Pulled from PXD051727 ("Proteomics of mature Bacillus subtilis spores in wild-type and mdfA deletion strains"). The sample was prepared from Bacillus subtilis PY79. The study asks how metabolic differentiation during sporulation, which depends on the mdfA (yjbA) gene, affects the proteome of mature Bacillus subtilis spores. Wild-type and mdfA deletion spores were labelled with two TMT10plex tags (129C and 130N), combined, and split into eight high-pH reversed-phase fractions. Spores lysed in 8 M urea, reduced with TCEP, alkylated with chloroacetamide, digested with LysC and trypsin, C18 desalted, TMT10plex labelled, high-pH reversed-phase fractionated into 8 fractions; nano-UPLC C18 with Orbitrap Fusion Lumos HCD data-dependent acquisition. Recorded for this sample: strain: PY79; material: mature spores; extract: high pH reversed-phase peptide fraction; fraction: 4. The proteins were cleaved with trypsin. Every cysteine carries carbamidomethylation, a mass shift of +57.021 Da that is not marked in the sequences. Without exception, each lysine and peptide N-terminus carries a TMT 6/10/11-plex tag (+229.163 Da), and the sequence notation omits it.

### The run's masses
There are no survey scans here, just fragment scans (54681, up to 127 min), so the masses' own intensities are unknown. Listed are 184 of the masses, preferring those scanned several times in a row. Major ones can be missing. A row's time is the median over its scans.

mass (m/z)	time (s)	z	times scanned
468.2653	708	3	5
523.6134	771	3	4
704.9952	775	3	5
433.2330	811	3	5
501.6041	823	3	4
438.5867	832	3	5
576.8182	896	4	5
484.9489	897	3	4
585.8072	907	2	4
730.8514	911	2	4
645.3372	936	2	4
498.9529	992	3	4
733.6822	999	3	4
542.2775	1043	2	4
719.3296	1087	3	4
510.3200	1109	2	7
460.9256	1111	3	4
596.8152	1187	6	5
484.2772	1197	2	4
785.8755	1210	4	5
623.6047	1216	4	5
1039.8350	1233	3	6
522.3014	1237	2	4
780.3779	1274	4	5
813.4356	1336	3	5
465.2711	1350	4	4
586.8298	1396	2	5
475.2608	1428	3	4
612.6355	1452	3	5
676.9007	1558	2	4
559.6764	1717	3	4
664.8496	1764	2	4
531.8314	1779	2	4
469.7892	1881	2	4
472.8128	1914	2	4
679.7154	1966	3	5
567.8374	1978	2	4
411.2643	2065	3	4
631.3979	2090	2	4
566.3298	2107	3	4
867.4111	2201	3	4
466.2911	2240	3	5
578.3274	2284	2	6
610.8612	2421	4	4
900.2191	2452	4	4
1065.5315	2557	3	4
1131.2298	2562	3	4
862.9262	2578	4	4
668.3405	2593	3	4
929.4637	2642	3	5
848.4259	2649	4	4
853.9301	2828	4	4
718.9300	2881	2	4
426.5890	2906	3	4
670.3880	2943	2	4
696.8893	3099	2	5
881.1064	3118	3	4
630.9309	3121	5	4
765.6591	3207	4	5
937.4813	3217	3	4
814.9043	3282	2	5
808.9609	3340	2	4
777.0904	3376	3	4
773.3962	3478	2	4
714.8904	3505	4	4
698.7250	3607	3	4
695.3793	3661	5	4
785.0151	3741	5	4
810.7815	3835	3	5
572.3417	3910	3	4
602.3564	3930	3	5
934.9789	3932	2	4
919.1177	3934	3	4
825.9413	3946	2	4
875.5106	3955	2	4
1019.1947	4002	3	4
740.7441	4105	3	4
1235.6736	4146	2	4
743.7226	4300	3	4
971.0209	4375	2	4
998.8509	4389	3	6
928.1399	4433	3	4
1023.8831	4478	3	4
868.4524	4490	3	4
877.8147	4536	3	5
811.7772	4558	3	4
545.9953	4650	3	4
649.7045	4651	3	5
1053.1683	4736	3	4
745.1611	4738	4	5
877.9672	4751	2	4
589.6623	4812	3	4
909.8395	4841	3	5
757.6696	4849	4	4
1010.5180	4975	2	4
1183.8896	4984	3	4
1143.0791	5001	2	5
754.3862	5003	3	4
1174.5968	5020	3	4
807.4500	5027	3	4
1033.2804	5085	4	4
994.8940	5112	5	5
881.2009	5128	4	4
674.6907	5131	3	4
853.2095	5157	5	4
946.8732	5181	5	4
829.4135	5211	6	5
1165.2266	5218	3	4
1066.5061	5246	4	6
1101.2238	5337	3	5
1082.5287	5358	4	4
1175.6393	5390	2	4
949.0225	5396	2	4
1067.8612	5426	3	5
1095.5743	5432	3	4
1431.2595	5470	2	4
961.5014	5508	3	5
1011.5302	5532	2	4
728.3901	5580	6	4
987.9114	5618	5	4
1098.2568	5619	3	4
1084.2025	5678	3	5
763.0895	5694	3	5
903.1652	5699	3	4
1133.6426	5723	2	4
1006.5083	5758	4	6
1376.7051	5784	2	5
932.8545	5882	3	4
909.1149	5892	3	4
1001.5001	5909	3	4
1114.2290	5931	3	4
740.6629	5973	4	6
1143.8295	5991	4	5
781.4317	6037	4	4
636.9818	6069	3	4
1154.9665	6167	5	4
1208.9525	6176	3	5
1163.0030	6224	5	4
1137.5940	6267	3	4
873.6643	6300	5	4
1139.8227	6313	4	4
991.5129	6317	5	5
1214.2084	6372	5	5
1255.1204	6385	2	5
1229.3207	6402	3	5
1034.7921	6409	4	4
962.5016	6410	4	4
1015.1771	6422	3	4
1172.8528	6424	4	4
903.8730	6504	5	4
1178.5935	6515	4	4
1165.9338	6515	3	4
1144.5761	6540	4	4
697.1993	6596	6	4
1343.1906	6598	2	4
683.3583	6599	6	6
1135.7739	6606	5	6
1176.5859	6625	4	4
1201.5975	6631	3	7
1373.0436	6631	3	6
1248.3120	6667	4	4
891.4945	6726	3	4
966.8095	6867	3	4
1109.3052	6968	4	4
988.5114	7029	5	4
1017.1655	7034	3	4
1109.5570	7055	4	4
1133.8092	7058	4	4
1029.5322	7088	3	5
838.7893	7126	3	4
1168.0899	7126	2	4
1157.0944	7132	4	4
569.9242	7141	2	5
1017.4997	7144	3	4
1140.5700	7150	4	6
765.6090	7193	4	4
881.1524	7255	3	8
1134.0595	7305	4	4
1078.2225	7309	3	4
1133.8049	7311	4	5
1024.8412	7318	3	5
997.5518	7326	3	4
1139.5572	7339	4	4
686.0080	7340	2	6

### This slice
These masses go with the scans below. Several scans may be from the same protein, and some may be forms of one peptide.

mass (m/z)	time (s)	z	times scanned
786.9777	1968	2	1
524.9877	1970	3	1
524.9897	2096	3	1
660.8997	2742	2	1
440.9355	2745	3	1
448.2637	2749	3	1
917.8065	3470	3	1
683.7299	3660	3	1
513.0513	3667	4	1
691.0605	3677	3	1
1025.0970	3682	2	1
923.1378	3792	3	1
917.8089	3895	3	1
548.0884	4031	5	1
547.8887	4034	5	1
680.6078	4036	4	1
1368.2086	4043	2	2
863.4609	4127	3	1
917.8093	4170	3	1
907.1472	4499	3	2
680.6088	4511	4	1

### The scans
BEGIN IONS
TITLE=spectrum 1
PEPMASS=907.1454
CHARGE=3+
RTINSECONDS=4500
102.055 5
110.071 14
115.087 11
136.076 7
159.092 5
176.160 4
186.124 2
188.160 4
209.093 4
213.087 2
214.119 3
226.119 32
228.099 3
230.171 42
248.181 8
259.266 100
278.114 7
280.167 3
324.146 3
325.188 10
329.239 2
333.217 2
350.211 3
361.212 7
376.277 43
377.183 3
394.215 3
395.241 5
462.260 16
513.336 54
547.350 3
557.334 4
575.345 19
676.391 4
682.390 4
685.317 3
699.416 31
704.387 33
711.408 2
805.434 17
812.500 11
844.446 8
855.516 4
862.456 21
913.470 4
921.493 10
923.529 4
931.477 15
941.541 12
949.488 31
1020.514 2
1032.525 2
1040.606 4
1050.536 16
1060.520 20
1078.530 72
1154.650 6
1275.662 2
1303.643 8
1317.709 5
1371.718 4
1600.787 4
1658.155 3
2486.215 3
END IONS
First choice: MTIETGSEPQVYNVEIWHK - firm
Fragment assignments:
m/z 1078.530: b8
m/z 513.336: y2
m/z 376.277: y1
m/z 230.171: cleaved tag
m/z 704.387: b4
m/z 226.119: PQ internal
m/z 699.416: y3
m/z 949.488: b7
m/z 862.456: b6
m/z 1060.520: b8-H2O
m/z 575.345: b3
m/z 805.434: b5
m/z 462.260: b2
m/z 1050.536: a8
m/z 931.477: b7-H2O
m/z 110.071: imm. H
m/z 941.541: y5
m/z 812.500: y4
m/z 921.493: a7
m/z 325.188: PQV internal
m/z 1303.643: b10
m/z 844.446: b6-H2O
m/z 361.212: b1
m/z 136.076: imm. Y
m/z 278.114: YN internal
m/z 1154.650: y7
m/z 1317.709: y8
m/z 102.055: imm. E
m/z 159.092: imm. W
m/z 676.391: a4
m/z 682.390: y3-NH3
m/z 1040.606: y6
m/z 557.334: b3-H2O
m/z 923.529: y5-H2O
m/z 214.119: NV internal
m/z 377.183: VYN internal
m/z 547.350: a3
m/z 324.146: WH internal
m/z 350.211: y3++
m/z 186.124: NV-CO internal
m/z 333.217: a1

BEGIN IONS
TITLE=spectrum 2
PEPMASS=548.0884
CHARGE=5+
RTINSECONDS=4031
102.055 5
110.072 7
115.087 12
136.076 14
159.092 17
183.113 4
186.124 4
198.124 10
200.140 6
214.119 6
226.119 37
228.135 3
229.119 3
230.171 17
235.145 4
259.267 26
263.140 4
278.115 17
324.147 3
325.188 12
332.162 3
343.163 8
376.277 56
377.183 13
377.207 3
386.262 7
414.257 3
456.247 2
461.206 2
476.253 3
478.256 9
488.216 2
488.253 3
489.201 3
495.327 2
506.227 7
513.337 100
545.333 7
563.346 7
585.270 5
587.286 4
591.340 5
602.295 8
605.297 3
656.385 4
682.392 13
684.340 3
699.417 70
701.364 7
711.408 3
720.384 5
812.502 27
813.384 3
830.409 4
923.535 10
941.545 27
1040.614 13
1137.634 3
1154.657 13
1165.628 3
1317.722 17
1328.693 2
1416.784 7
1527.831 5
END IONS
First choice: M[+15.9949]TIETGSEPQVYNVEIWHK at M+1 - firm
Fragment assignments:
m/z 513.337: y2
m/z 699.417: y3
m/z 376.277: y1
m/z 226.119: PQ internal
m/z 941.545: y5
m/z 812.502: y4
m/z 278.115: YN internal
m/z 159.092: imm. W
m/z 230.171: cleaved tag
m/z 1317.722: y8
m/z 136.076: imm. Y
m/z 682.392: y3-NH3
m/z 377.183: VYN internal
m/z 1154.657: y7
m/z 1040.614: y6
m/z 325.188: PQV internal
m/z 923.535: y5-H2O
m/z 198.124: PQ-CO internal
m/z 478.256: b2
m/z 602.295: PQVYN internal
m/z 343.163: NVE internal
m/z 110.072: imm. H
m/z 506.227: YNVE internal
m/z 563.346: a3
m/z 1416.784: y9
m/z 701.364: PQVYNV internal
m/z 214.119: NV internal
m/z 200.140: QV-CO internal
m/z 720.384: b4
m/z 591.340: b3
m/z 1527.831: y10-NH3
m/z 102.055: imm. E
m/z 235.145: VY-CO internal
m/z 186.124: NV-CO internal
m/z 263.140: VY internal
m/z 656.385: b4-CH4SO
m/z 229.119: VE internal
m/z 324.147: WH internal
m/z 488.253: PQVY internal
m/z 377.207: b1
m/z 1137.634: y7-NH3
m/z 228.135: QV internal
m/z 476.253: VYNV internal
m/z 414.257: b2-CH4SO
m/z 456.247: NVEI internal
m/z 495.327: y2-H2O

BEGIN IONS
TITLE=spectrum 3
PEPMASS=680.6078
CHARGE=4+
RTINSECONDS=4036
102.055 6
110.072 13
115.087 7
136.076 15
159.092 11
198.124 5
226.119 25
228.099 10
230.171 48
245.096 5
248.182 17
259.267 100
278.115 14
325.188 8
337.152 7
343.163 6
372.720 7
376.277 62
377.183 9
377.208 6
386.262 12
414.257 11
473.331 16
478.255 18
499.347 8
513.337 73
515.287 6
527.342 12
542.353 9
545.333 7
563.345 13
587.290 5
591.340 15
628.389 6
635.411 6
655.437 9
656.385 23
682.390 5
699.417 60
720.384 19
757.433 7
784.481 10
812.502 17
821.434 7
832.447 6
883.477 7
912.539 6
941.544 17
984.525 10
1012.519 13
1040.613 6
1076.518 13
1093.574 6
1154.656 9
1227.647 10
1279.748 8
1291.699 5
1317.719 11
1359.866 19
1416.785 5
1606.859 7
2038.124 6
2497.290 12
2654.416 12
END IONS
The same neutral mass as scan 1, at another charge, but 8 min earlier. The peaks in common include scan 1's y1, y2, y3, y4, y5, y6, y7 and y8.
First choice: MTIETGSEPQVYNVEIWHK - firm
Fragment assignments:
m/z 513.337: y2
m/z 376.277: y1
m/z 699.417: y3
m/z 230.171: cleaved tag
m/z 941.544: y5
m/z 812.502: y4
m/z 136.076: imm. Y
m/z 110.072: imm. H
m/z 159.092: imm. W
m/z 1317.719: y8
m/z 1154.656: y7
m/z 377.183: VYN internal
m/z 325.188: PQV internal
m/z 102.055: imm. E
m/z 1040.613: y6
m/z 343.163: NVE internal
m/z 1416.785: y9
m/z 682.390: y3-NH3

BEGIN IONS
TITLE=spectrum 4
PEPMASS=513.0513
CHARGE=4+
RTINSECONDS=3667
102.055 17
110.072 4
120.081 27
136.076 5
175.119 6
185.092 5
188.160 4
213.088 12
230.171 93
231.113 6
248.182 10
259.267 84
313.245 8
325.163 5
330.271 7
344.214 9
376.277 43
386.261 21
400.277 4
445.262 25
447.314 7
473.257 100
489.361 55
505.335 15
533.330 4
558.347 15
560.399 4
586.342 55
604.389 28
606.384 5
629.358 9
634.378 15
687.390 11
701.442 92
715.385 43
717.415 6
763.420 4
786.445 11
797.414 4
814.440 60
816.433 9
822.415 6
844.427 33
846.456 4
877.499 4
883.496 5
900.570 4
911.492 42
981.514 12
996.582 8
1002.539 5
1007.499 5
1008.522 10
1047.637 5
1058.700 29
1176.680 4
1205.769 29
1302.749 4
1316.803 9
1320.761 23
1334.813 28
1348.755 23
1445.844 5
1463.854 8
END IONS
First choice: GGELEEFKPDIK - firm
Fragment assignments:
m/z 473.257: b3
m/z 230.171: cleaved tag
m/z 701.442: y4
m/z 586.342: b4
m/z 489.361: y2
m/z 376.277: y1
m/z 715.385: b5
m/z 844.427: b6
m/z 1205.769: y6
m/z 1058.700: y5
m/z 604.389: y3
m/z 1334.813: y7
m/z 120.081: imm. F
m/z 445.262: a3
m/z 1348.755: b8
m/z 1320.761: a8
m/z 102.055: imm. E
m/z 634.378: EFK internal
m/z 505.335: FK internal
m/z 558.347: a4
m/z 213.088: PD internal
m/z 687.390: a5
m/z 344.214: b2
m/z 816.433: a6
m/z 1316.803: y7-H2O
m/z 1463.854: y8
m/z 717.415: FKPD internal
m/z 185.092: PD-CO internal
m/z 1445.844: y8-H2O
m/z 763.420: EEFK internal

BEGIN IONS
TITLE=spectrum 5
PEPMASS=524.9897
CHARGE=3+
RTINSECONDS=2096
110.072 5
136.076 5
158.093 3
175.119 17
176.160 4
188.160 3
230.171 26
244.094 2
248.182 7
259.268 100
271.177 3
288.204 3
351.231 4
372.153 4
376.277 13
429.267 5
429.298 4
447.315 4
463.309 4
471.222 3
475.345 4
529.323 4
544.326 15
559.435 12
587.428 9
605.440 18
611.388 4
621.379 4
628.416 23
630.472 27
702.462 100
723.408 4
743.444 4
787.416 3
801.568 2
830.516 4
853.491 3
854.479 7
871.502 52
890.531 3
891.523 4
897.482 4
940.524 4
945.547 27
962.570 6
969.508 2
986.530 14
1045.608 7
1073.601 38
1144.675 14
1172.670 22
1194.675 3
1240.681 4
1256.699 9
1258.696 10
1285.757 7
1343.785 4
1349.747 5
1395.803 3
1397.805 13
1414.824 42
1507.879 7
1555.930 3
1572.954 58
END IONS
First choice: KDQN[+0.9840]QVILR - firm
Fragment assignments:
m/z 702.462: b2
m/z 1572.954: prec
m/z 871.502: y7
m/z 1073.601: b5
m/z 945.547: b4
m/z 230.171: cleaved tag
m/z 628.416: y5
m/z 1172.670: b6
m/z 175.119: y1
m/z 1144.675: a6
m/z 986.530: y8
m/z 559.435: a1
m/z 587.428: b1
m/z 1285.757: b7
m/z 854.479: y7-NH3
m/z 1045.608: a5
m/z 830.516: b3
m/z 611.388: y5-NH3
m/z 372.153: QN[+0.9840]Q internal
m/z 743.444: y6
m/z 271.177: y2-NH3
m/z 471.222: QN[+0.9840]QV internal
m/z 288.204: y2
m/z 158.093: y1-NH3
m/z 244.094: DQ internal
m/z 969.508: y8-NH3

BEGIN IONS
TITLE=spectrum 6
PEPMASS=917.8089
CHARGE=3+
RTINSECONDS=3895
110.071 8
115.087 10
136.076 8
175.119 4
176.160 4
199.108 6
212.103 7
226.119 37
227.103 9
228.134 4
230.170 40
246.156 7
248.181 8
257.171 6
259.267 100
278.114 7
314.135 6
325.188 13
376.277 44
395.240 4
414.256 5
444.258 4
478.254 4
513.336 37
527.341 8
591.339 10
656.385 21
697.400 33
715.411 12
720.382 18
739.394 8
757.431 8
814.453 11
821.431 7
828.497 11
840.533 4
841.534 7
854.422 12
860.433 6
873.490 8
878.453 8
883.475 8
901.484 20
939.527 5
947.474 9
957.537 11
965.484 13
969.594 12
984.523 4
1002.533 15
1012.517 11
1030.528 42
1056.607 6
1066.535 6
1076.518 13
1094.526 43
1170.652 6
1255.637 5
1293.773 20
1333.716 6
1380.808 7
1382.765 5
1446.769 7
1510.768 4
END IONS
First choice: M[+15.9949]TIETGSEPQVYNVEIW[+15.9949]HK - good
Fragment assignments:
m/z 376.277: y1
m/z 1094.526: b8
m/z 1030.528: b8-CH4SO
m/z 230.170: cleaved tag
m/z 513.336: y2
m/z 697.400: y3-H2O
m/z 656.385: b4-CH4SO
m/z 901.484: b7-CH4SO
m/z 720.382: b4
m/z 325.188: PQV internal
m/z 965.484: b7
m/z 1076.518: b8-H2O
m/z 715.411: y3
m/z 828.497: y4
m/z 957.537: y5
m/z 814.453: b6-CH4SO
m/z 591.339: b3
m/z 947.474: b7-H2O
m/z 527.341: b3-CH4SO
m/z 757.431: b5-CH4SO
m/z 878.453: b6
m/z 136.076: imm. Y
m/z 110.071: imm. H
m/z 821.431: b5
m/z 1170.652: y7
m/z 1333.716: y8
m/z 314.135: SEP internal
m/z 1066.535: a8
m/z 860.433: b6-H2O
m/z 257.171: y2++
m/z 1056.607: y6
m/z 939.527: y5-H2O
m/z 414.256: b2-CH4SO
m/z 1255.637: b10-CH4SO
m/z 478.254: b2

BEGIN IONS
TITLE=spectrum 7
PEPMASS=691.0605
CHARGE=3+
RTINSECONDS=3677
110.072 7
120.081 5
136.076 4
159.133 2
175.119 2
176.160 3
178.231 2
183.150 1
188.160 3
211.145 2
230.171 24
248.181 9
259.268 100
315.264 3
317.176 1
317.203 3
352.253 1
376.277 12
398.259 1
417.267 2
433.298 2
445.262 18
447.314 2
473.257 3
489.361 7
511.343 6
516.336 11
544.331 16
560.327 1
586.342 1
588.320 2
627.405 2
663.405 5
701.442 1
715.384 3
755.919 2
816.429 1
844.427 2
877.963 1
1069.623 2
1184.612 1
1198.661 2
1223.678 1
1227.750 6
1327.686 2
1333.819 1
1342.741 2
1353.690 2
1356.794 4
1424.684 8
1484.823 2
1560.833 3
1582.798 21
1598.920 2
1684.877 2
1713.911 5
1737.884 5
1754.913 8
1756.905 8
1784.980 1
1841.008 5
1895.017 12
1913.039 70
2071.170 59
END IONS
Compared with scan 4, this peptide measures about 21.98 Da heavier. Shared peaks include that scan's b3, b4, b5, b6, y1 and y2. Shifted by that mass: that scan's y6 to 1227.750, y7 to 1356.794.
First choice: GGELEEFKPDIK with a sodium ion in place of a proton (+21.982 Da); the site is not settled - fair
Fragment assignments:
m/z 2071.170: prec
m/z 230.171: cleaved tag
m/z 445.262: a3
m/z 376.277: y1
m/z 489.361: y2
m/z 1227.750: y6
m/z 120.081: imm. F
m/z 1356.794: y7
m/z 473.257: b3
m/z 715.384: b5
m/z 844.427: b6
m/z 1598.920: y9
m/z 586.342: b4
m/z 1784.980: y11
m/z 816.429: a6

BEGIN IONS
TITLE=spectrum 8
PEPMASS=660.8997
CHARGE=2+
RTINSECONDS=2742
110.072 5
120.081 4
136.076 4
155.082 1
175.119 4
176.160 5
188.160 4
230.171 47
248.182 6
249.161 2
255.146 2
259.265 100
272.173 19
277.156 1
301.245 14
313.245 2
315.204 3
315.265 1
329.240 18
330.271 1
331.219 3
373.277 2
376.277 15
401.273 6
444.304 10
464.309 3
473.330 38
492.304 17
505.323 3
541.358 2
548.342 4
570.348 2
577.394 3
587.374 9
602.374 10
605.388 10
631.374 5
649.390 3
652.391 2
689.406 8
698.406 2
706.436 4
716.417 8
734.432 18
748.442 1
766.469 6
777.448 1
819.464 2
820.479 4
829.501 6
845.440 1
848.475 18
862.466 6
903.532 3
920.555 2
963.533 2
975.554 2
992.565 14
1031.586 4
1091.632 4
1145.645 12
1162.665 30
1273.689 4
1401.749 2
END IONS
First choice: VYLENPK - firm
Fragment assignments:
m/z 230.171: cleaved tag
m/z 473.330: y2
m/z 329.240: b1
m/z 734.432: b4
m/z 848.475: b5
m/z 492.304: b2
m/z 376.277: y1
m/z 301.245: a1
m/z 992.565: y6
m/z 605.388: b3
m/z 587.374: y3
m/z 716.417: y4
m/z 829.501: y5
m/z 820.479: a5
m/z 136.076: imm. Y
m/z 706.436: a4
m/z 577.394: a3
m/z 464.309: a2
m/z 652.391: prec-NH3++
m/z 570.348: y3-NH3
m/z 698.406: y4-H2O

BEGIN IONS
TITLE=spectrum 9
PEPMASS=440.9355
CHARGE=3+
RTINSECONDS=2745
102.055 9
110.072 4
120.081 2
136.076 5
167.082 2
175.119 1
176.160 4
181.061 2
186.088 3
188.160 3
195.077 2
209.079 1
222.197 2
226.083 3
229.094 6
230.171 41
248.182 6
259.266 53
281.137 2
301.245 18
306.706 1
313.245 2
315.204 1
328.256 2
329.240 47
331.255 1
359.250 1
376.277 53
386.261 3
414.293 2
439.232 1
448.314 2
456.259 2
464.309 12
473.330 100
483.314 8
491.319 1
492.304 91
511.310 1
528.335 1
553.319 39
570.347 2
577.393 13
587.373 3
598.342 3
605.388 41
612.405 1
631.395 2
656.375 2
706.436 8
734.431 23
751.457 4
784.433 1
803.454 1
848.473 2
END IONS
The same neutral mass as scan 8, at another charge and at about the same time. The peaks in common include that scan's b1, b2, b3, b4, b5, y1, y2 and y3.
First choice: VYLENPK - firm
Fragment assignments:
m/z 473.330: y2
m/z 492.304: b2
m/z 376.277: y1
m/z 329.240: b1
m/z 230.171: cleaved tag
m/z 605.388: b3
m/z 734.431: b4
m/z 301.245: a1
m/z 577.393: a3
m/z 464.309: a2
m/z 102.055: imm. E
m/z 706.436: a4
m/z 136.076: imm. Y
m/z 587.373: y3
m/z 848.473: b5
m/z 570.347: y3-NH3
m/z 359.250: y1-NH3

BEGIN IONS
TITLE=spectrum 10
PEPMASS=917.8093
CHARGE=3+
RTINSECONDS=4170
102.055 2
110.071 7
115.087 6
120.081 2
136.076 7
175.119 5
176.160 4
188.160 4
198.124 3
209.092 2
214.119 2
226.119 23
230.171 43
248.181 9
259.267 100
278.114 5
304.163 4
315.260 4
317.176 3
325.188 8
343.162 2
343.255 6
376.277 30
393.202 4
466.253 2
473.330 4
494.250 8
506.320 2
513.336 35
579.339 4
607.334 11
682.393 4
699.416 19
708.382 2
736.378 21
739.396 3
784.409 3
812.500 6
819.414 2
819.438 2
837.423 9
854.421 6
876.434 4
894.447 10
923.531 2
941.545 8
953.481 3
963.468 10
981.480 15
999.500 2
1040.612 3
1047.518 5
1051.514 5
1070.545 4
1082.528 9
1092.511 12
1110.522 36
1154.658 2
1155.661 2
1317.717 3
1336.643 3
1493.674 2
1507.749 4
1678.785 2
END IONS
Relative to scan 1, the neutral mass is about 31.99 Da heavier. Recurring here: that scan's y1, y2, y3, y4, y5, y6, y7 and y8. Moved by the same mass: that scan's b1 to 393.202, b2 to 494.250, b3 to 607.334, b4 to 736.378, b5 to 837.423.
First choice: M[+31.9898]TIETGSEPQVYNVEIWHK - good
Fragment assignments:
m/z 230.171: cleaved tag
m/z 1110.522: b8
m/z 513.336: y2
m/z 376.277: y1
m/z 226.119: PQ internal
m/z 736.378: b4
m/z 699.416: y3
m/z 981.480: b7
m/z 1092.511: b8-H2O
m/z 607.334: b3
m/z 963.468: b7-H2O
m/z 894.447: b6
m/z 837.423: b5
m/z 1082.528: a8
m/z 325.188: PQV internal
m/z 941.545: y5
m/z 494.250: b2
m/z 136.076: imm. Y
m/z 110.071: imm. H
m/z 812.500: y4
m/z 278.114: YN internal
m/z 876.434: b6-H2O
m/z 393.202: b1
m/z 579.339: a3
m/z 682.393: y3-NH3
m/z 953.481: a7
m/z 1040.612: y6
m/z 198.124: PQ-CO internal
m/z 1317.717: y8
m/z 923.531: y5-H2O
m/z 708.382: a4
m/z 102.055: imm. E
m/z 343.162: NVE internal
m/z 466.253: a2
m/z 1155.661: y7 isotope
m/z 214.119: NV internal
m/z 1154.658: y7
m/z 819.414: b5-H2O

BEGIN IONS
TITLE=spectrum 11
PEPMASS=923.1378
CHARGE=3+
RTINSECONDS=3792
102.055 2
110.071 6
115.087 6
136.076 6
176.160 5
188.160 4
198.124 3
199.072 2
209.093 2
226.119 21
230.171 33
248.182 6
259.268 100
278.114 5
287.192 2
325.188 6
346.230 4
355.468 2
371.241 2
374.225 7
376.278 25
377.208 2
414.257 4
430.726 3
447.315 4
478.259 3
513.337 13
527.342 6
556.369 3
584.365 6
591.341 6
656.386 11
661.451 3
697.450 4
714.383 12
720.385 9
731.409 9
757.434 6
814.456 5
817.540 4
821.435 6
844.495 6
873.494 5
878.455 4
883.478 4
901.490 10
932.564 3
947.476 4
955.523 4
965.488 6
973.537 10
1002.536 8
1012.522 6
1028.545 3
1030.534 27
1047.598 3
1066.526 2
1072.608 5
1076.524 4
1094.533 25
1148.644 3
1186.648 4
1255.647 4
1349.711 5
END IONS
Compared with scan 6, this peptide measures about 15.99 Da heavier. Shared peaks include scan 6's b3, b4, b5, b6, b7, b8, y1 and y2. Moved by the same mass: that scan's y3 to 731.409, y4 to 844.495, y5 to 973.537, y6 to 1072.608, y7 to 1186.648.
First choice: M[+15.9949]TIETGSEPQVYNVEIW[+31.9898]HK - good
Fragment assignments:
m/z 230.171: cleaved tag
m/z 1030.534: b8-CH4SO
m/z 376.278: y1
m/z 1094.533: b8
m/z 513.337: y2
m/z 714.383: y3-NH3
m/z 656.386: b4-CH4SO
m/z 901.490: b7-CH4SO
m/z 973.537: y5
m/z 731.409: y3
m/z 720.385: b4
m/z 325.188: PQV internal
m/z 821.435: b5
m/z 965.488: b7
m/z 527.342: b3-CH4SO
m/z 591.341: b3
m/z 110.071: imm. H
m/z 844.495: y4
m/z 136.076: imm. Y
m/z 757.434: b5-CH4SO
m/z 1072.608: y6
m/z 814.456: b6-CH4SO
m/z 1349.711: y8
m/z 1186.648: y7
m/z 1076.524: b8-H2O
m/z 878.455: b6
m/z 414.257: b2-CH4SO
m/z 1255.647: b10-CH4SO
m/z 955.523: y5-H2O
m/z 947.476: b7-H2O
m/z 478.259: b2
m/z 102.055: imm. E
m/z 377.208: b1

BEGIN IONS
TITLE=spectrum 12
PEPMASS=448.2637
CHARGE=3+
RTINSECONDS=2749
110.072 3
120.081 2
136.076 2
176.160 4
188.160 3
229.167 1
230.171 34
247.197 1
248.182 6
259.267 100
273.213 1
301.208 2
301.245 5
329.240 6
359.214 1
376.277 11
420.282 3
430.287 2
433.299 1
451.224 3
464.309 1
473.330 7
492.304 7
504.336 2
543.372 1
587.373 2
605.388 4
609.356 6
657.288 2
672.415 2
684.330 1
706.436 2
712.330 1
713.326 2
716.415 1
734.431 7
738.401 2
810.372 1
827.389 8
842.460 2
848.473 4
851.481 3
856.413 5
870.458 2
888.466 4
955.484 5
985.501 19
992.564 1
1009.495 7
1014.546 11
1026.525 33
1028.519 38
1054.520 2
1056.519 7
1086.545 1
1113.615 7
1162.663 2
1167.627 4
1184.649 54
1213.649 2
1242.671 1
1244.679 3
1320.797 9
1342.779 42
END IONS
First choice: unassigned

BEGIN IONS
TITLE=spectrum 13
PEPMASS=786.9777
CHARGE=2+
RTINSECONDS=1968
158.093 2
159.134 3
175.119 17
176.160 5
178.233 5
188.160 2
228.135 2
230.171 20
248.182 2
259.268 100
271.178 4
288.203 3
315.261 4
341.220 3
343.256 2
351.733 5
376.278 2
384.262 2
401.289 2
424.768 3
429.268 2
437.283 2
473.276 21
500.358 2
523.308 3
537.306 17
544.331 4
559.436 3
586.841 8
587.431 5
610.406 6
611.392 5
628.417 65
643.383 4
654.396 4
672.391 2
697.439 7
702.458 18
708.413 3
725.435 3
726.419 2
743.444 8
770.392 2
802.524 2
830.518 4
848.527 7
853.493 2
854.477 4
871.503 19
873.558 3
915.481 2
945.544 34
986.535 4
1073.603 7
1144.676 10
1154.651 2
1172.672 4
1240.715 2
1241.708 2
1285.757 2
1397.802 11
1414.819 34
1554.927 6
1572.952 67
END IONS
Same neutral mass as scan 5, in a different charge state, but 2 min earlier. Shared peaks include that scan's b6, b7, y1, y2, y5, y6, y7 and y8.
First choice: KDQN[+0.9840]QVILR - firm
Fragment assignments:
m/z 1572.952: prec
m/z 628.417: y5
m/z 945.544: b4
m/z 473.276: b4++
m/z 230.171: cleaved tag
m/z 871.503: y7
m/z 702.458: b2
m/z 175.119: y1
m/z 537.306: b5++
m/z 1144.676: a6
m/z 743.444: y6
m/z 586.841: b6++
m/z 1073.603: b5
m/z 611.392: y5-NH3
m/z 587.431: b1
m/z 854.477: y7-NH3
m/z 271.178: y2-NH3
m/z 986.535: y8
m/z 643.383: b7++
m/z 1172.672: b6
m/z 830.518: b3
m/z 341.220: QVI internal
m/z 288.203: y2
m/z 559.436: a1
m/z 726.419: y6-NH3
m/z 158.093: y1-NH3
m/z 1285.757: b7
m/z 384.262: y3-NH3
m/z 401.289: y3
m/z 500.358: y4
m/z 802.524: a3
m/z 228.135: QV internal

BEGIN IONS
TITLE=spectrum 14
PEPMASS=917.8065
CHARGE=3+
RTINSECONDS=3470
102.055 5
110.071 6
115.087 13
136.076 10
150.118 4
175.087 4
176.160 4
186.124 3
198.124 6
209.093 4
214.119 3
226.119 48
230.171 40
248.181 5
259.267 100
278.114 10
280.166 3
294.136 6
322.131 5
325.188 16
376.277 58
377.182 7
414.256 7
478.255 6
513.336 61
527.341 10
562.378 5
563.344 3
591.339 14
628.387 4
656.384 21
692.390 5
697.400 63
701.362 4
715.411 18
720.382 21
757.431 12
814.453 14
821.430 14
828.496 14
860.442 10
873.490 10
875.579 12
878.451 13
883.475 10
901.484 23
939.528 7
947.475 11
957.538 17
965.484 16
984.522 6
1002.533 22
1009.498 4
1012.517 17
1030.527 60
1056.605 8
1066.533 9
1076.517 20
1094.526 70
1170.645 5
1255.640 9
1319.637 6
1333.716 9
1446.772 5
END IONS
The same precursor as scan 6, but 7 min earlier. Recurring here: scan 6's y1, y2, y3, y4, y5, y6, y7 and y8.
First choice: M[+15.9949]TIETGSEPQVYNVEIW[+15.9949]HK - good
Fragment assignments:
m/z 1094.526: b8
m/z 697.400: y3-H2O
m/z 513.336: y2
m/z 1030.527: b8-CH4SO
m/z 376.277: y1
m/z 226.119: PQ internal
m/z 230.171: cleaved tag
m/z 901.484: b7-CH4SO
m/z 720.382: b4
m/z 656.384: b4-CH4SO
m/z 1076.517: b8-H2O
m/z 715.411: y3
m/z 957.538: y5
m/z 325.188: PQV internal
m/z 965.484: b7
m/z 828.496: y4
m/z 814.453: b6-CH4SO
m/z 591.339: b3
m/z 821.430: b5
m/z 878.451: b6
m/z 757.431: b5-CH4SO
m/z 947.475: b7-H2O
m/z 278.114: YN internal
m/z 527.341: b3-CH4SO
m/z 860.442: b6-H2O
m/z 136.076: imm. Y
m/z 1255.640: b10-CH4SO
m/z 1333.716: y8
m/z 1066.533: a8
m/z 1056.605: y6
m/z 414.256: b2-CH4SO
m/z 377.182: VYN internal
m/z 939.528: y5-H2O
m/z 478.255: b2
m/z 110.071: imm. H
m/z 198.124: PQ-CO internal
m/z 1319.637: b10
m/z 1170.645: y7
m/z 692.390: a4
m/z 102.055: imm. E
m/z 701.362: PQVYNV internal
m/z 563.344: a3
m/z 214.119: NV internal
m/z 186.124: NV-CO internal

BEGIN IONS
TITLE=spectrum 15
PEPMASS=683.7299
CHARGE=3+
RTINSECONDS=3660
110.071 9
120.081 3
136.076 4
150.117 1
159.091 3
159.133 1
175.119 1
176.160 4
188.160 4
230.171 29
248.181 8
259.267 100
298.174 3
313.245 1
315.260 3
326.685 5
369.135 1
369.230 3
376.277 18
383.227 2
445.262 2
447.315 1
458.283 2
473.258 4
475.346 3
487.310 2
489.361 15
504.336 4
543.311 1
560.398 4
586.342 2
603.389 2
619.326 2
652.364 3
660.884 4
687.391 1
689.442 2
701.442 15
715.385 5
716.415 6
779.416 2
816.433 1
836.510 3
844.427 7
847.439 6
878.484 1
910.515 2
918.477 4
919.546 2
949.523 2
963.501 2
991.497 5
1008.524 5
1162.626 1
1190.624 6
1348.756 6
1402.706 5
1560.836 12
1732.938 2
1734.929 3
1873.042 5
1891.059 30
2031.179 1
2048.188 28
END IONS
Same neutral mass as scan 4, in a different charge state and at about the same time. Recurring here: that scan's b3, b4, b5, b6, b8, y1, y2 and y4.
First choice: GGELEEFKPDIK - firm
Fragment assignments:
m/z 230.171: cleaved tag
m/z 376.277: y1
m/z 701.442: y4
m/z 489.361: y2
m/z 1560.836: b10
m/z 844.427: b6
m/z 1348.756: b8
m/z 715.385: b5
m/z 991.497: b7
m/z 473.258: b3
m/z 120.081: imm. F
m/z 586.342: b4
m/z 603.389: y6++
m/z 445.262: a3
m/z 963.501: a7
m/z 816.433: a6
m/z 687.391: a5

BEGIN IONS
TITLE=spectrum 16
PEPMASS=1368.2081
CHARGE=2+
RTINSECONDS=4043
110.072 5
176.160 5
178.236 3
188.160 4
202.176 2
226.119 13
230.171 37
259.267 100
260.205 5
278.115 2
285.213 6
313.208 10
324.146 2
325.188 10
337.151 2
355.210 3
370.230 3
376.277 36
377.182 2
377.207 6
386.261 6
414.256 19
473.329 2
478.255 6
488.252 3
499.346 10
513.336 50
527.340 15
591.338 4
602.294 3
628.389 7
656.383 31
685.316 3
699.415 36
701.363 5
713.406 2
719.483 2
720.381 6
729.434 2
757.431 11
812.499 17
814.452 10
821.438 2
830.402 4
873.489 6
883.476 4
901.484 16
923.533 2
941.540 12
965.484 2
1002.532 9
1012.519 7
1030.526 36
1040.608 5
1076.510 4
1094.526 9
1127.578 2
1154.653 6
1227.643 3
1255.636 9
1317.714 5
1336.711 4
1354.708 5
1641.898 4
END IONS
Against scan 14, the neutral mass is about 16.00 Da lighter. Shared peaks include scan 14's b2, b3, b4, b7, b8, y1 and y2. Moved by the same mass: that scan's y3 to 699.415, y4 to 812.499, y5 to 941.540, y6 to 1040.608, y7 to 1154.653.
First choice: M[+15.9949]TIETGSEPQVYNVEIWHK - firm
Fragment assignments:
m/z 513.336: y2
m/z 230.171: cleaved tag
m/z 699.415: y3
m/z 376.277: y1
m/z 1030.526: b8-CH4SO
m/z 656.383: b4-CH4SO
m/z 414.256: b2-CH4SO
m/z 812.499: y4
m/z 901.484: b7-CH4SO
m/z 527.340: b3-CH4SO
m/z 941.540: y5
m/z 757.431: b5-CH4SO
m/z 814.452: b6-CH4SO
m/z 325.188: PQV internal
m/z 1094.526: b8
m/z 1255.636: b10-CH4SO
m/z 720.381: b4
m/z 1154.653: y7
m/z 478.255: b2
m/z 377.207: b1
m/z 701.363: PQVYNV internal
m/z 1040.608: y6
m/z 110.072: imm. H
m/z 1317.714: y8
m/z 1354.708: b11-CH4SO
m/z 1076.510: b8-H2O
m/z 591.338: b3
m/z 1641.898: y11
m/z 488.252: PQVY internal
m/z 602.294: PQVYN internal
m/z 1127.578: b9-CH4SO
m/z 965.484: b7
m/z 923.533: y5-H2O
m/z 377.182: VYN internal

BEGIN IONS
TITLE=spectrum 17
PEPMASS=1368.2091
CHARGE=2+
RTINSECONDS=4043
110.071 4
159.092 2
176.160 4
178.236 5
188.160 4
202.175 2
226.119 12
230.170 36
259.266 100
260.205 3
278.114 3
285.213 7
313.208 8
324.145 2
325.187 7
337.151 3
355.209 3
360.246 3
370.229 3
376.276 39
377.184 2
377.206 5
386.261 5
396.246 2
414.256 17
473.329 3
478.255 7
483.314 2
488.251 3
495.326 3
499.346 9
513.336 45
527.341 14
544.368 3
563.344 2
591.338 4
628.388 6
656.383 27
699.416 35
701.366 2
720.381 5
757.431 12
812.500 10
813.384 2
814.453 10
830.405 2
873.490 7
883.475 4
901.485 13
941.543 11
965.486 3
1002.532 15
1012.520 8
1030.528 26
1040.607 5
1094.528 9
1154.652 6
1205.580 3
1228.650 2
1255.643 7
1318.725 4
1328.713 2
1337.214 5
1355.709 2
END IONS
Same precursor as scan 16 and at about the same time. The peaks in common include that scan's b8, y1, y2, y3, y4, y5, y6 and y7.
First choice: M[+15.9949]TIETGSEPQVYNVEIWHK - firm
Fragment assignments:
m/z 513.336: y2
m/z 376.276: y1
m/z 230.170: cleaved tag
m/z 699.416: y3
m/z 656.383: b4-CH4SO
m/z 1030.528: b8-CH4SO
m/z 414.256: b2-CH4SO
m/z 527.341: b3-CH4SO
m/z 901.485: b7-CH4SO
m/z 757.431: b5-CH4SO
m/z 941.543: y5
m/z 814.453: b6-CH4SO
m/z 812.500: y4
m/z 1094.528: b8
m/z 1255.643: b10-CH4SO
m/z 478.255: b2
m/z 325.187: PQV internal
m/z 1154.652: y7
m/z 720.381: b4
m/z 377.206: b1
m/z 1040.607: y6
m/z 591.338: b3
m/z 110.071: imm. H
m/z 488.251: PQVY internal
m/z 495.326: y2-H2O
m/z 965.486: b7
m/z 701.366: PQVYNV internal
m/z 563.344: a3
m/z 159.092: imm. W
m/z 377.184: VYN internal

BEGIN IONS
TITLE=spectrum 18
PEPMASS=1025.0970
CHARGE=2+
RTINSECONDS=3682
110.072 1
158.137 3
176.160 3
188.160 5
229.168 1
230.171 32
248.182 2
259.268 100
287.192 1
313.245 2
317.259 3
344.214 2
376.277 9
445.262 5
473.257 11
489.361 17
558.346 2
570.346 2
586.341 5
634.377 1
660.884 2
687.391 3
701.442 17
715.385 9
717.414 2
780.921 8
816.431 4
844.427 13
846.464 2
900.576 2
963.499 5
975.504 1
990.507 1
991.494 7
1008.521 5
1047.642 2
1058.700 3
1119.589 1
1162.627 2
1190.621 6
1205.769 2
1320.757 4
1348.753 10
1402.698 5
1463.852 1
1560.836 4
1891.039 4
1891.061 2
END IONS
Same neutral mass as scan 4, at another charge and at about the same time. Shared peaks include scan 4's b6, b8, y1, y2, y4, y5, y6 and y8.
First choice: GGELEEFKPDIK - firm
Fragment assignments:
m/z 230.171: cleaved tag
m/z 489.361: y2
m/z 701.442: y4
m/z 844.427: b6
m/z 473.257: b3
m/z 1348.753: b8
m/z 376.277: y1
m/z 715.385: b5
m/z 780.921: b10++
m/z 991.494: b7
m/z 963.499: a7
m/z 586.341: b4
m/z 445.262: a3
m/z 1560.836: b10
m/z 1320.757: a8
m/z 816.431: a6
m/z 687.391: a5
m/z 1058.700: y5
m/z 717.414: FKPD internal
m/z 558.346: a4
m/z 344.214: b2
m/z 1205.769: y6
m/z 570.346: KPD internal
m/z 287.192: b1
m/z 634.377: EFK internal
m/z 1463.852: y8

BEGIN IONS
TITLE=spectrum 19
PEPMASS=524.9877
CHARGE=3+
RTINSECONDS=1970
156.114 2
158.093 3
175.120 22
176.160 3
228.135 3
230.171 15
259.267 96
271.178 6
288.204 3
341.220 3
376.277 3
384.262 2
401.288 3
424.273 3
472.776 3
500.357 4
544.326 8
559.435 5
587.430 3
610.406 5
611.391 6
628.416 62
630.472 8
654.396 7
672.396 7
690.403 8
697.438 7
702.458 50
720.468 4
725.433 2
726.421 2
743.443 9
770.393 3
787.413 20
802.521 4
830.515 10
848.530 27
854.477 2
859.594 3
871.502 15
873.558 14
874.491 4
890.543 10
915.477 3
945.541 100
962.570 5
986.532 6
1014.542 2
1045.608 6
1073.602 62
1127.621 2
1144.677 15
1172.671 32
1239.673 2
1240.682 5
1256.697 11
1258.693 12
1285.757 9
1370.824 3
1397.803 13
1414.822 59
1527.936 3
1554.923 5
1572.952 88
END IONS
Same neutral mass as scan 13, in a different charge state and at about the same time. Recurring here: that scan's y1, y2, y3, y4, y5, y6, y7 and y8.
First choice: KDQN[+0.9840]QVILR - firm
Fragment assignments:
m/z 945.541: b4
m/z 1572.952: prec
m/z 628.416: y5
m/z 1073.602: b5
m/z 702.458: b2
m/z 1172.671: b6
m/z 175.120: y1
m/z 871.502: y7
m/z 230.171: cleaved tag
m/z 1144.677: a6
m/z 830.515: b3
m/z 1285.757: b7
m/z 743.443: y6
m/z 1045.608: a5
m/z 611.391: y5-NH3
m/z 986.532: y8
m/z 271.178: y2-NH3
m/z 559.435: a1
m/z 802.521: a3
m/z 500.357: y4
m/z 587.430: b1
m/z 228.135: QV internal
m/z 158.093: y1-NH3
m/z 288.204: y2
m/z 341.220: QVI internal
m/z 401.288: y3
m/z 854.477: y7-NH3
m/z 384.262: y3-NH3
m/z 726.421: y6-NH3

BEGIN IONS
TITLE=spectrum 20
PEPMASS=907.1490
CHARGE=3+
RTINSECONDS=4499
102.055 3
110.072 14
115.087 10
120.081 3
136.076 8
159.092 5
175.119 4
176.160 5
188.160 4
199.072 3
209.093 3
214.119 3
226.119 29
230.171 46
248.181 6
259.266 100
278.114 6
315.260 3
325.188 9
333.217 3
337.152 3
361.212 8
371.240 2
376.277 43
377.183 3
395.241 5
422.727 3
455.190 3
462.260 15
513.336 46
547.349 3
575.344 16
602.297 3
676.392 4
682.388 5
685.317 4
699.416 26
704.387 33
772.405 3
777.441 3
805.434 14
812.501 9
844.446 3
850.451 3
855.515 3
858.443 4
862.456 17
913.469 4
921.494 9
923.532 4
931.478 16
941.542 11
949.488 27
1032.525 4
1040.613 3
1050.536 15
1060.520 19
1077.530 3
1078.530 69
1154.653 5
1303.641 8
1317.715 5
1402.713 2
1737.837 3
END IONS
Same precursor as scan 1 and at about the same time. Recurring here: that scan's y1, y2, y3, y4, y5, y6, y7 and y8.
First choice: MTIETGSEPQVYNVEIWHK - good
Fragment assignments:
m/z 1078.530: b8
m/z 230.171: cleaved tag
m/z 513.336: y2
m/z 376.277: y1
m/z 704.387: b4
m/z 226.119: PQ internal
m/z 949.488: b7
m/z 699.416: y3
m/z 1060.520: b8-H2O
m/z 862.456: b6
m/z 575.344: b3
m/z 931.478: b7-H2O
m/z 1050.536: a8
m/z 462.260: b2
m/z 110.072: imm. H
m/z 805.434: b5
m/z 941.542: y5
m/z 921.494: a7
m/z 812.501: y4
m/z 325.188: PQV internal
m/z 1303.641: b10
m/z 361.212: b1
m/z 136.076: imm. Y
m/z 278.114: YN internal
m/z 159.092: imm. W
m/z 1154.653: y7
m/z 1317.715: y8
m/z 682.388: y3-NH3
m/z 923.532: y5-H2O
m/z 676.392: a4
m/z 102.055: imm. E
m/z 602.297: PQVYN internal
m/z 377.183: VYN internal
m/z 1040.613: y6
m/z 333.217: a1
m/z 214.119: NV internal
m/z 844.446: b6-H2O
m/z 547.349: a3
m/z 777.441: a5
m/z 1402.713: b11

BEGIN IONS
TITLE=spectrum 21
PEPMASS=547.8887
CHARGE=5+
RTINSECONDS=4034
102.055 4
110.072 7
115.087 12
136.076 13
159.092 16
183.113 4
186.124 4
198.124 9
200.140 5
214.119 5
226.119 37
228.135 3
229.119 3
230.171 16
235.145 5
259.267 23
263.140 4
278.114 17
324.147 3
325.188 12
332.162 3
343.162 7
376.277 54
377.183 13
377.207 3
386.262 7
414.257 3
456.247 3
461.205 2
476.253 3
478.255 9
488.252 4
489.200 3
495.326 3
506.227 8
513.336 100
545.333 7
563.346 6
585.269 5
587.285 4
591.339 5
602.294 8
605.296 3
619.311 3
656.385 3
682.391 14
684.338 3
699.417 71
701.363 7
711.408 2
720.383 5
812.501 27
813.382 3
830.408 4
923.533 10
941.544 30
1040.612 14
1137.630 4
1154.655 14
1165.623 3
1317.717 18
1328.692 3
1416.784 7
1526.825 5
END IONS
The same neutral mass as scan 17, at another charge and at about the same time. Shared peaks include that scan's b4, y1, y2, y3, y4, y5, y6 and y7.
First choice: M[+15.9949]TIETGSEPQVYNVEIWHK - firm
Fragment assignments:
m/z 513.336: y2
m/z 699.417: y3
m/z 376.277: y1
m/z 226.119: PQ internal
m/z 941.544: y5
m/z 812.501: y4
m/z 1317.717: y8
m/z 278.114: YN internal
m/z 159.092: imm. W
m/z 230.171: cleaved tag
m/z 682.391: y3-NH3
m/z 1154.655: y7
m/z 1040.612: y6
m/z 136.076: imm. Y
m/z 377.183: VYN internal
m/z 325.188: PQV internal
m/z 923.533: y5-H2O
m/z 198.124: PQ-CO internal
m/z 478.255: b2
m/z 602.294: PQVYN internal
m/z 506.227: YNVE internal
m/z 701.363: PQVYNV internal
m/z 343.162: NVE internal
m/z 110.072: imm. H
m/z 1416.784: y9
m/z 563.346: a3
m/z 200.140: QV-CO internal
m/z 214.119: NV internal
m/z 720.383: b4
m/z 591.339: b3
m/z 1526.825: y10-H2O
m/z 235.145: VY-CO internal
m/z 186.124: NV-CO internal
m/z 102.055: imm. E
m/z 263.140: VY internal
m/z 488.252: PQVY internal
m/z 1137.630: y7-NH3
m/z 656.385: b4-CH4SO
m/z 324.147: WH internal
m/z 229.119: VE internal
m/z 377.207: b1
m/z 456.247: NVEI internal
m/z 414.257: b2-CH4SO
m/z 228.135: QV internal
m/z 495.326: y2-H2O
m/z 476.253: VYNV internal

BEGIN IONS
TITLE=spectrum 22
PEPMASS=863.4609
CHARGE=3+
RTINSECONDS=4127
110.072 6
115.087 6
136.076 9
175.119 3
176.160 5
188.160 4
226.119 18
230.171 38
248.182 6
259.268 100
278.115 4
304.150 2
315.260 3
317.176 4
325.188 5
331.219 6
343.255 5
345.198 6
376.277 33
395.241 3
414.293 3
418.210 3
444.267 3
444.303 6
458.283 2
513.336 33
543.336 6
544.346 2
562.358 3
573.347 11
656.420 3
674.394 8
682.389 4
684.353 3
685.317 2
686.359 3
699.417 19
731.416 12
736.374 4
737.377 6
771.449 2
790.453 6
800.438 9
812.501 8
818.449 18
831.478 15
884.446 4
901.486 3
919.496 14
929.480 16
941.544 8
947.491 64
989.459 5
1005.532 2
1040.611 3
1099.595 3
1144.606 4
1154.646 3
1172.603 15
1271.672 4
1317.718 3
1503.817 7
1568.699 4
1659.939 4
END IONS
Relative to scan 3, the neutral mass is about 131.04 Da lighter. Shared peaks include that scan's y1, y2, y3, y4, y5, y6, y7 and y8.
First choice: TIETGSEPQVYNVEIWHK - firm
Fragment assignments:
m/z 947.491: b7
m/z 230.171: cleaved tag
m/z 376.277: y1
m/z 513.336: y2
m/z 699.417: y3
m/z 818.449: b6
m/z 226.119: PQ internal
m/z 1172.603: b9
m/z 919.496: a7
m/z 731.416: b5
m/z 573.347: b3
m/z 800.438: b6-H2O
m/z 136.076: imm. Y
m/z 674.394: b4
m/z 941.544: y5
m/z 812.501: y4
m/z 331.219: b1
m/z 444.303: b2
m/z 110.072: imm. H
m/z 790.453: a6
m/z 325.188: PQV internal
m/z 1271.672: b10
m/z 278.115: YN internal
m/z 1144.606: a9
m/z 682.389: y3-NH3
m/z 1317.718: y8
m/z 1040.611: y6
m/z 1154.646: y7

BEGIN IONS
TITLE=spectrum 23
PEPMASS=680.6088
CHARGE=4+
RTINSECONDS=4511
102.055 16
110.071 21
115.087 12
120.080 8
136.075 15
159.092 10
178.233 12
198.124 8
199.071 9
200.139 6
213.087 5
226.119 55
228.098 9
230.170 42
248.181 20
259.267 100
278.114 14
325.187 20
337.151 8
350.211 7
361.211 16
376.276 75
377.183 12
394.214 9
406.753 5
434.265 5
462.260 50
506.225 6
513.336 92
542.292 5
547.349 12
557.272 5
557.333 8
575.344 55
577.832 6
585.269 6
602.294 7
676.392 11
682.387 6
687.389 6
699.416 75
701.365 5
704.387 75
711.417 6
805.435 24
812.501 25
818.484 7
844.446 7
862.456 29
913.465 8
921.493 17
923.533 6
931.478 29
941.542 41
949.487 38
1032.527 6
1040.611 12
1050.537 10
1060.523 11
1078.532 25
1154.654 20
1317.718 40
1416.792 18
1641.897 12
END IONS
Same precursor as scan 3, but 8 min later. Shared peaks include that scan's y2, y3, y4, y5, y6, y7, y8 and y9.
First choice: MTIETGSEPQVYNVEIWHK - firm
Fragment assignments:
m/z 513.336: y2
m/z 376.276: y1
m/z 704.387: b4
m/z 699.416: y3
m/z 575.344: b3
m/z 226.119: PQ internal
m/z 462.260: b2
m/z 230.170: cleaved tag
m/z 941.542: y5
m/z 1317.718: y8
m/z 949.487: b7
m/z 862.456: b6
m/z 931.478: b7-H2O
m/z 812.501: y4
m/z 1078.532: b8
m/z 805.435: b5
m/z 110.071: imm. H
m/z 1154.654: y7
m/z 325.187: PQV internal
m/z 1416.792: y9
m/z 921.493: a7
m/z 102.055: imm. E
m/z 361.211: b1
m/z 136.075: imm. Y
m/z 278.114: YN internal
m/z 377.183: VYN internal
m/z 1040.611: y6
m/z 1641.897: y11
m/z 547.349: a3
m/z 676.392: a4
m/z 1060.523: b8-H2O
m/z 1050.537: a8
m/z 159.092: imm. W
m/z 198.124: PQ-CO internal
m/z 557.333: b3-H2O
m/z 602.294: PQVYN internal
m/z 350.211: y3++
m/z 844.446: b6-H2O
m/z 506.225: YNVE internal
m/z 923.533: y5-H2O
m/z 682.387: y3-NH3
m/z 577.832: y7++
m/z 701.365: PQVYNV internal
m/z 434.265: a2
m/z 406.753: y4++

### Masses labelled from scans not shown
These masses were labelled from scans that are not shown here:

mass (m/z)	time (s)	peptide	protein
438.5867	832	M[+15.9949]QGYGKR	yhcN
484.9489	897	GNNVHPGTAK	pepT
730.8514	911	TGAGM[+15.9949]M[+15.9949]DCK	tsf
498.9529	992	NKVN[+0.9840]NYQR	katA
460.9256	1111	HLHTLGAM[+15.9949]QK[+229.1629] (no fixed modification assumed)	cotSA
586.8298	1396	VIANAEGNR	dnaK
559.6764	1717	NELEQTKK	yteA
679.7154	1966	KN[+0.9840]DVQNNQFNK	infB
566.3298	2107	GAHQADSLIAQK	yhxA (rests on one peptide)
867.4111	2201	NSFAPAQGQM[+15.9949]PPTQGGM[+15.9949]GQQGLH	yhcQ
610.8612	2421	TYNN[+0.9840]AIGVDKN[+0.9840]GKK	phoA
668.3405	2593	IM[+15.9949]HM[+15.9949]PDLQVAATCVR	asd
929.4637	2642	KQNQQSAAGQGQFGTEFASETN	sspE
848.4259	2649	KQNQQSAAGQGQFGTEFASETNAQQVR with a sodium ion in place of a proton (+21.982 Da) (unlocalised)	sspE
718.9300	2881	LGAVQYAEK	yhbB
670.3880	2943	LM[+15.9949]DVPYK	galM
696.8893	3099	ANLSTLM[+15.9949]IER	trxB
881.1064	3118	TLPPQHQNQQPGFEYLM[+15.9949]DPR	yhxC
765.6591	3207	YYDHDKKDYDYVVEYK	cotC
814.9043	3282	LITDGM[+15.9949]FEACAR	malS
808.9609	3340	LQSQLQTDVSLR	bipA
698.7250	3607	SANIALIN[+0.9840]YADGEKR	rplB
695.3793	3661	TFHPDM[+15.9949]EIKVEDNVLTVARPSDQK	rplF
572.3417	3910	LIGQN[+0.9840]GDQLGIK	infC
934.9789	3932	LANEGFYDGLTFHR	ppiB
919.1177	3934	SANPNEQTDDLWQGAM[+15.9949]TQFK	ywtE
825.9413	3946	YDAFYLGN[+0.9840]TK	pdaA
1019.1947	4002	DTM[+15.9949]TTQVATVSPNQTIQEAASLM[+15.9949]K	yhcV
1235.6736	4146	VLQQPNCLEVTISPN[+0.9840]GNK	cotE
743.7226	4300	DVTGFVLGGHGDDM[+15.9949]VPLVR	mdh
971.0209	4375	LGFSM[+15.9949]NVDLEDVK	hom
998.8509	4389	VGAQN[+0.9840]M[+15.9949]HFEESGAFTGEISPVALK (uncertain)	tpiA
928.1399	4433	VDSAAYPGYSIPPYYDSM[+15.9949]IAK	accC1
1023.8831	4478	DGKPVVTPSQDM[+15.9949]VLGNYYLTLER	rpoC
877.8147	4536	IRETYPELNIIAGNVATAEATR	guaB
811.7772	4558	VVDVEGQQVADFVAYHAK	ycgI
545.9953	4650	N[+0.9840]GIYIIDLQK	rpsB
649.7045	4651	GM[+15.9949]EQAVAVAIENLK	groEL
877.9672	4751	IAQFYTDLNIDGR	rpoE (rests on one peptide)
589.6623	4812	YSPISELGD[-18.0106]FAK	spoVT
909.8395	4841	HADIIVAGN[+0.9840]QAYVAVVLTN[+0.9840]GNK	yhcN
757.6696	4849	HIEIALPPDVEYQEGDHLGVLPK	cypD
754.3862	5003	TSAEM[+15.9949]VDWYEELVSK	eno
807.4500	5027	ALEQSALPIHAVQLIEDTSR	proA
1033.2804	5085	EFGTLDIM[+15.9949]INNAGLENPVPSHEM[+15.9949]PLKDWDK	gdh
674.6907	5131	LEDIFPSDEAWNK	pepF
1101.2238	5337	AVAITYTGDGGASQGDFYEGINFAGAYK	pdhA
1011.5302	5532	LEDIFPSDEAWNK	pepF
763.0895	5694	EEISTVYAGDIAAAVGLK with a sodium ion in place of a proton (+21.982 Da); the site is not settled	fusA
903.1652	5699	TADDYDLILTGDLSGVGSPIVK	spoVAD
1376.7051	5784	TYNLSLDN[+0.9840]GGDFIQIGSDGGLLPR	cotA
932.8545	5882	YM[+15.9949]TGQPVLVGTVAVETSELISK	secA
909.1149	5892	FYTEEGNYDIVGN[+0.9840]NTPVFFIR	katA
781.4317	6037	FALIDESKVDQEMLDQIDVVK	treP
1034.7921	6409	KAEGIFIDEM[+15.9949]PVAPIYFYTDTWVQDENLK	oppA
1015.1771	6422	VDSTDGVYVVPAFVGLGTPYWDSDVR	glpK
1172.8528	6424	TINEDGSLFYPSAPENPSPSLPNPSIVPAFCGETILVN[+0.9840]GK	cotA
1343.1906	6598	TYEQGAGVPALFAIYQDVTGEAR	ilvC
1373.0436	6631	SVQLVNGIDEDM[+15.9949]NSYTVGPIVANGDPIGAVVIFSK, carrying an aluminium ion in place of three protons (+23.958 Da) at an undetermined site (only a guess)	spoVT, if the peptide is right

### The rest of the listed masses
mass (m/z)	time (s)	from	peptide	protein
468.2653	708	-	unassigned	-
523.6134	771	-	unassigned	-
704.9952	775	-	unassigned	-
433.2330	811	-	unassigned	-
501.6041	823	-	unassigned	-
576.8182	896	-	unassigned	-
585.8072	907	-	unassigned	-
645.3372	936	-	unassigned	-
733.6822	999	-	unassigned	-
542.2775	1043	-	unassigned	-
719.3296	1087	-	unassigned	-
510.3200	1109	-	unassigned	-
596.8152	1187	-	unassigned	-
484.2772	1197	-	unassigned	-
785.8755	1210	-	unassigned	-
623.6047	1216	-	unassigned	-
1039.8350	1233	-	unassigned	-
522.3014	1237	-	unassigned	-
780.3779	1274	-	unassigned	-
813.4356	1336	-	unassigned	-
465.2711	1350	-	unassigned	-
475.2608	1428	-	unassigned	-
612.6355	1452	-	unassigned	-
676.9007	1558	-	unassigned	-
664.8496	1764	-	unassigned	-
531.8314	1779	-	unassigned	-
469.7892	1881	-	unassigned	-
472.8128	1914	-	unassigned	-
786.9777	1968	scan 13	KDQN[+0.9840]QVILR	ydcC
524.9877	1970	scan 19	KDQN[+0.9840]QVILR	ydcC
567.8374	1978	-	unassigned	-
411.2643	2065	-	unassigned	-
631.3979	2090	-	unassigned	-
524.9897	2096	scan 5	KDQN[+0.9840]QVILR	ydcC
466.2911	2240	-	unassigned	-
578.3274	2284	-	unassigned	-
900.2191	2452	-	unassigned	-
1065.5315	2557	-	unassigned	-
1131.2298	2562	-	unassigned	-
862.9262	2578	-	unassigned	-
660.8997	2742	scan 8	VYLENPK	ydcC
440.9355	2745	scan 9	VYLENPK	ydcC
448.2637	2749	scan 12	unassigned	-
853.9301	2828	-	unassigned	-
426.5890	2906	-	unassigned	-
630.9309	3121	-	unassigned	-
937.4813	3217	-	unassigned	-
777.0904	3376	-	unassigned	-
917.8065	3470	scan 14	M[+15.9949]TIETGSEPQVYNVEIW[+15.9949]HK	ydcC
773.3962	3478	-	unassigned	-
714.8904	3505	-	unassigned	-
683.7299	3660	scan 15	GGELEEFKPDIK	yumB
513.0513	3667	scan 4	GGELEEFKPDIK	yumB
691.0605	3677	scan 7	GGELEEFKPDIK + a sodium ion in place of a proton (+21.982 Da) (site open) (uncertain)	yumB, if the peptide is right
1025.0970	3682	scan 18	GGELEEFKPDIK	yumB
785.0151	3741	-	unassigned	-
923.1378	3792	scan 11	M[+15.9949]TIETGSEPQVYNVEIW[+31.9898]HK	ydcC
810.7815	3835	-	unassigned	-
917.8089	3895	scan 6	M[+15.9949]TIETGSEPQVYNVEIW[+15.9949]HK	ydcC
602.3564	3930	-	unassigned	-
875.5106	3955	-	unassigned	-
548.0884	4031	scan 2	M[+15.9949]TIETGSEPQVYNVEIWHK at M+1	ydcC
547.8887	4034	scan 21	M[+15.9949]TIETGSEPQVYNVEIWHK	ydcC
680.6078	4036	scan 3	MTIETGSEPQVYNVEIWHK	ydcC
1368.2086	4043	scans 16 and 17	M[+15.9949]TIETGSEPQVYNVEIWHK	ydcC
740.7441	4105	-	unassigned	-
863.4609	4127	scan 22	TIETGSEPQVYNVEIWHK	ydcC
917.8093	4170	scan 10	M[+31.9898]TIETGSEPQVYNVEIWHK	ydcC
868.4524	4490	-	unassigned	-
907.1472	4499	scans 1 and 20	MTIETGSEPQVYNVEIWHK	ydcC
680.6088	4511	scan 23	MTIETGSEPQVYNVEIWHK	ydcC
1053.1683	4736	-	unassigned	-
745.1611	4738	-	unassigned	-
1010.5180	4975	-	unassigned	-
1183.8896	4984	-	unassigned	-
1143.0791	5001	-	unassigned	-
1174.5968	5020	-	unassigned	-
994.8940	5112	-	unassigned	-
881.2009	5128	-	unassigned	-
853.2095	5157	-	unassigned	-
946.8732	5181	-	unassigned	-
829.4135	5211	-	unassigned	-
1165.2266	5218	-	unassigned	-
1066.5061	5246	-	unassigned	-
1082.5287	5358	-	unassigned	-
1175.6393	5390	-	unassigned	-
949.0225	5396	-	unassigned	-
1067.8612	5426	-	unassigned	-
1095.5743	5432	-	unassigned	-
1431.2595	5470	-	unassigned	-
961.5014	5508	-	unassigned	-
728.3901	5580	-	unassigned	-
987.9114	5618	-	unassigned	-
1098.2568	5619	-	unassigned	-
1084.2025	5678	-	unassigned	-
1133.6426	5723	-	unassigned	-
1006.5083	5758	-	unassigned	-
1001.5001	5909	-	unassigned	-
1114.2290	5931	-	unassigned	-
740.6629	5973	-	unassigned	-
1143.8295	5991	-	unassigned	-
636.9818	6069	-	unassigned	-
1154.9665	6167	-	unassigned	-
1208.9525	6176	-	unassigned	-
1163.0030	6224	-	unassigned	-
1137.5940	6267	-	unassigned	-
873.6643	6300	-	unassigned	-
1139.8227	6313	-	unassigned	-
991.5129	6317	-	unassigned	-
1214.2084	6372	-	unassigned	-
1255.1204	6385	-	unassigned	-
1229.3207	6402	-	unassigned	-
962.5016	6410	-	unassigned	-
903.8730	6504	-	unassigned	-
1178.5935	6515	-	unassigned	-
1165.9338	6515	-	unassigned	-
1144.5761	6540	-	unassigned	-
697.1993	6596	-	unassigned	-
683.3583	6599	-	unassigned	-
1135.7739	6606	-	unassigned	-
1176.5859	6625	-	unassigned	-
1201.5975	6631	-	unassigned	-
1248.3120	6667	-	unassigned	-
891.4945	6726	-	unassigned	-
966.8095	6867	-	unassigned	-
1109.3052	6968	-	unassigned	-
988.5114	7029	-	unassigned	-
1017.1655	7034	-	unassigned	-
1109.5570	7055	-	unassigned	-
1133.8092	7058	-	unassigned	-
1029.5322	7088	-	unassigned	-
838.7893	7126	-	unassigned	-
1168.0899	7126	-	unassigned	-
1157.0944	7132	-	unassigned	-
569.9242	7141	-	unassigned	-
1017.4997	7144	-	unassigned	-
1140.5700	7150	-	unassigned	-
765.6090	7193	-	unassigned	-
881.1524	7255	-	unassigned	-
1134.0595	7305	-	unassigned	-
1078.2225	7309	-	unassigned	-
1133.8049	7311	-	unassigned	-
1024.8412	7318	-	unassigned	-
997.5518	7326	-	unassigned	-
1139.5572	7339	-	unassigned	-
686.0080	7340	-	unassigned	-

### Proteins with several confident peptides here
- Scans 1, 2, 3, 5, 6, 8, 9, 10, 11, 13, 14, 16, 17, 19, 20, 21, 22 and 23: 4 peptides of Sporulation protein YdcC (ydcC, P96619). These scans cover residues 52-70 and 77-92 of its 338 residues.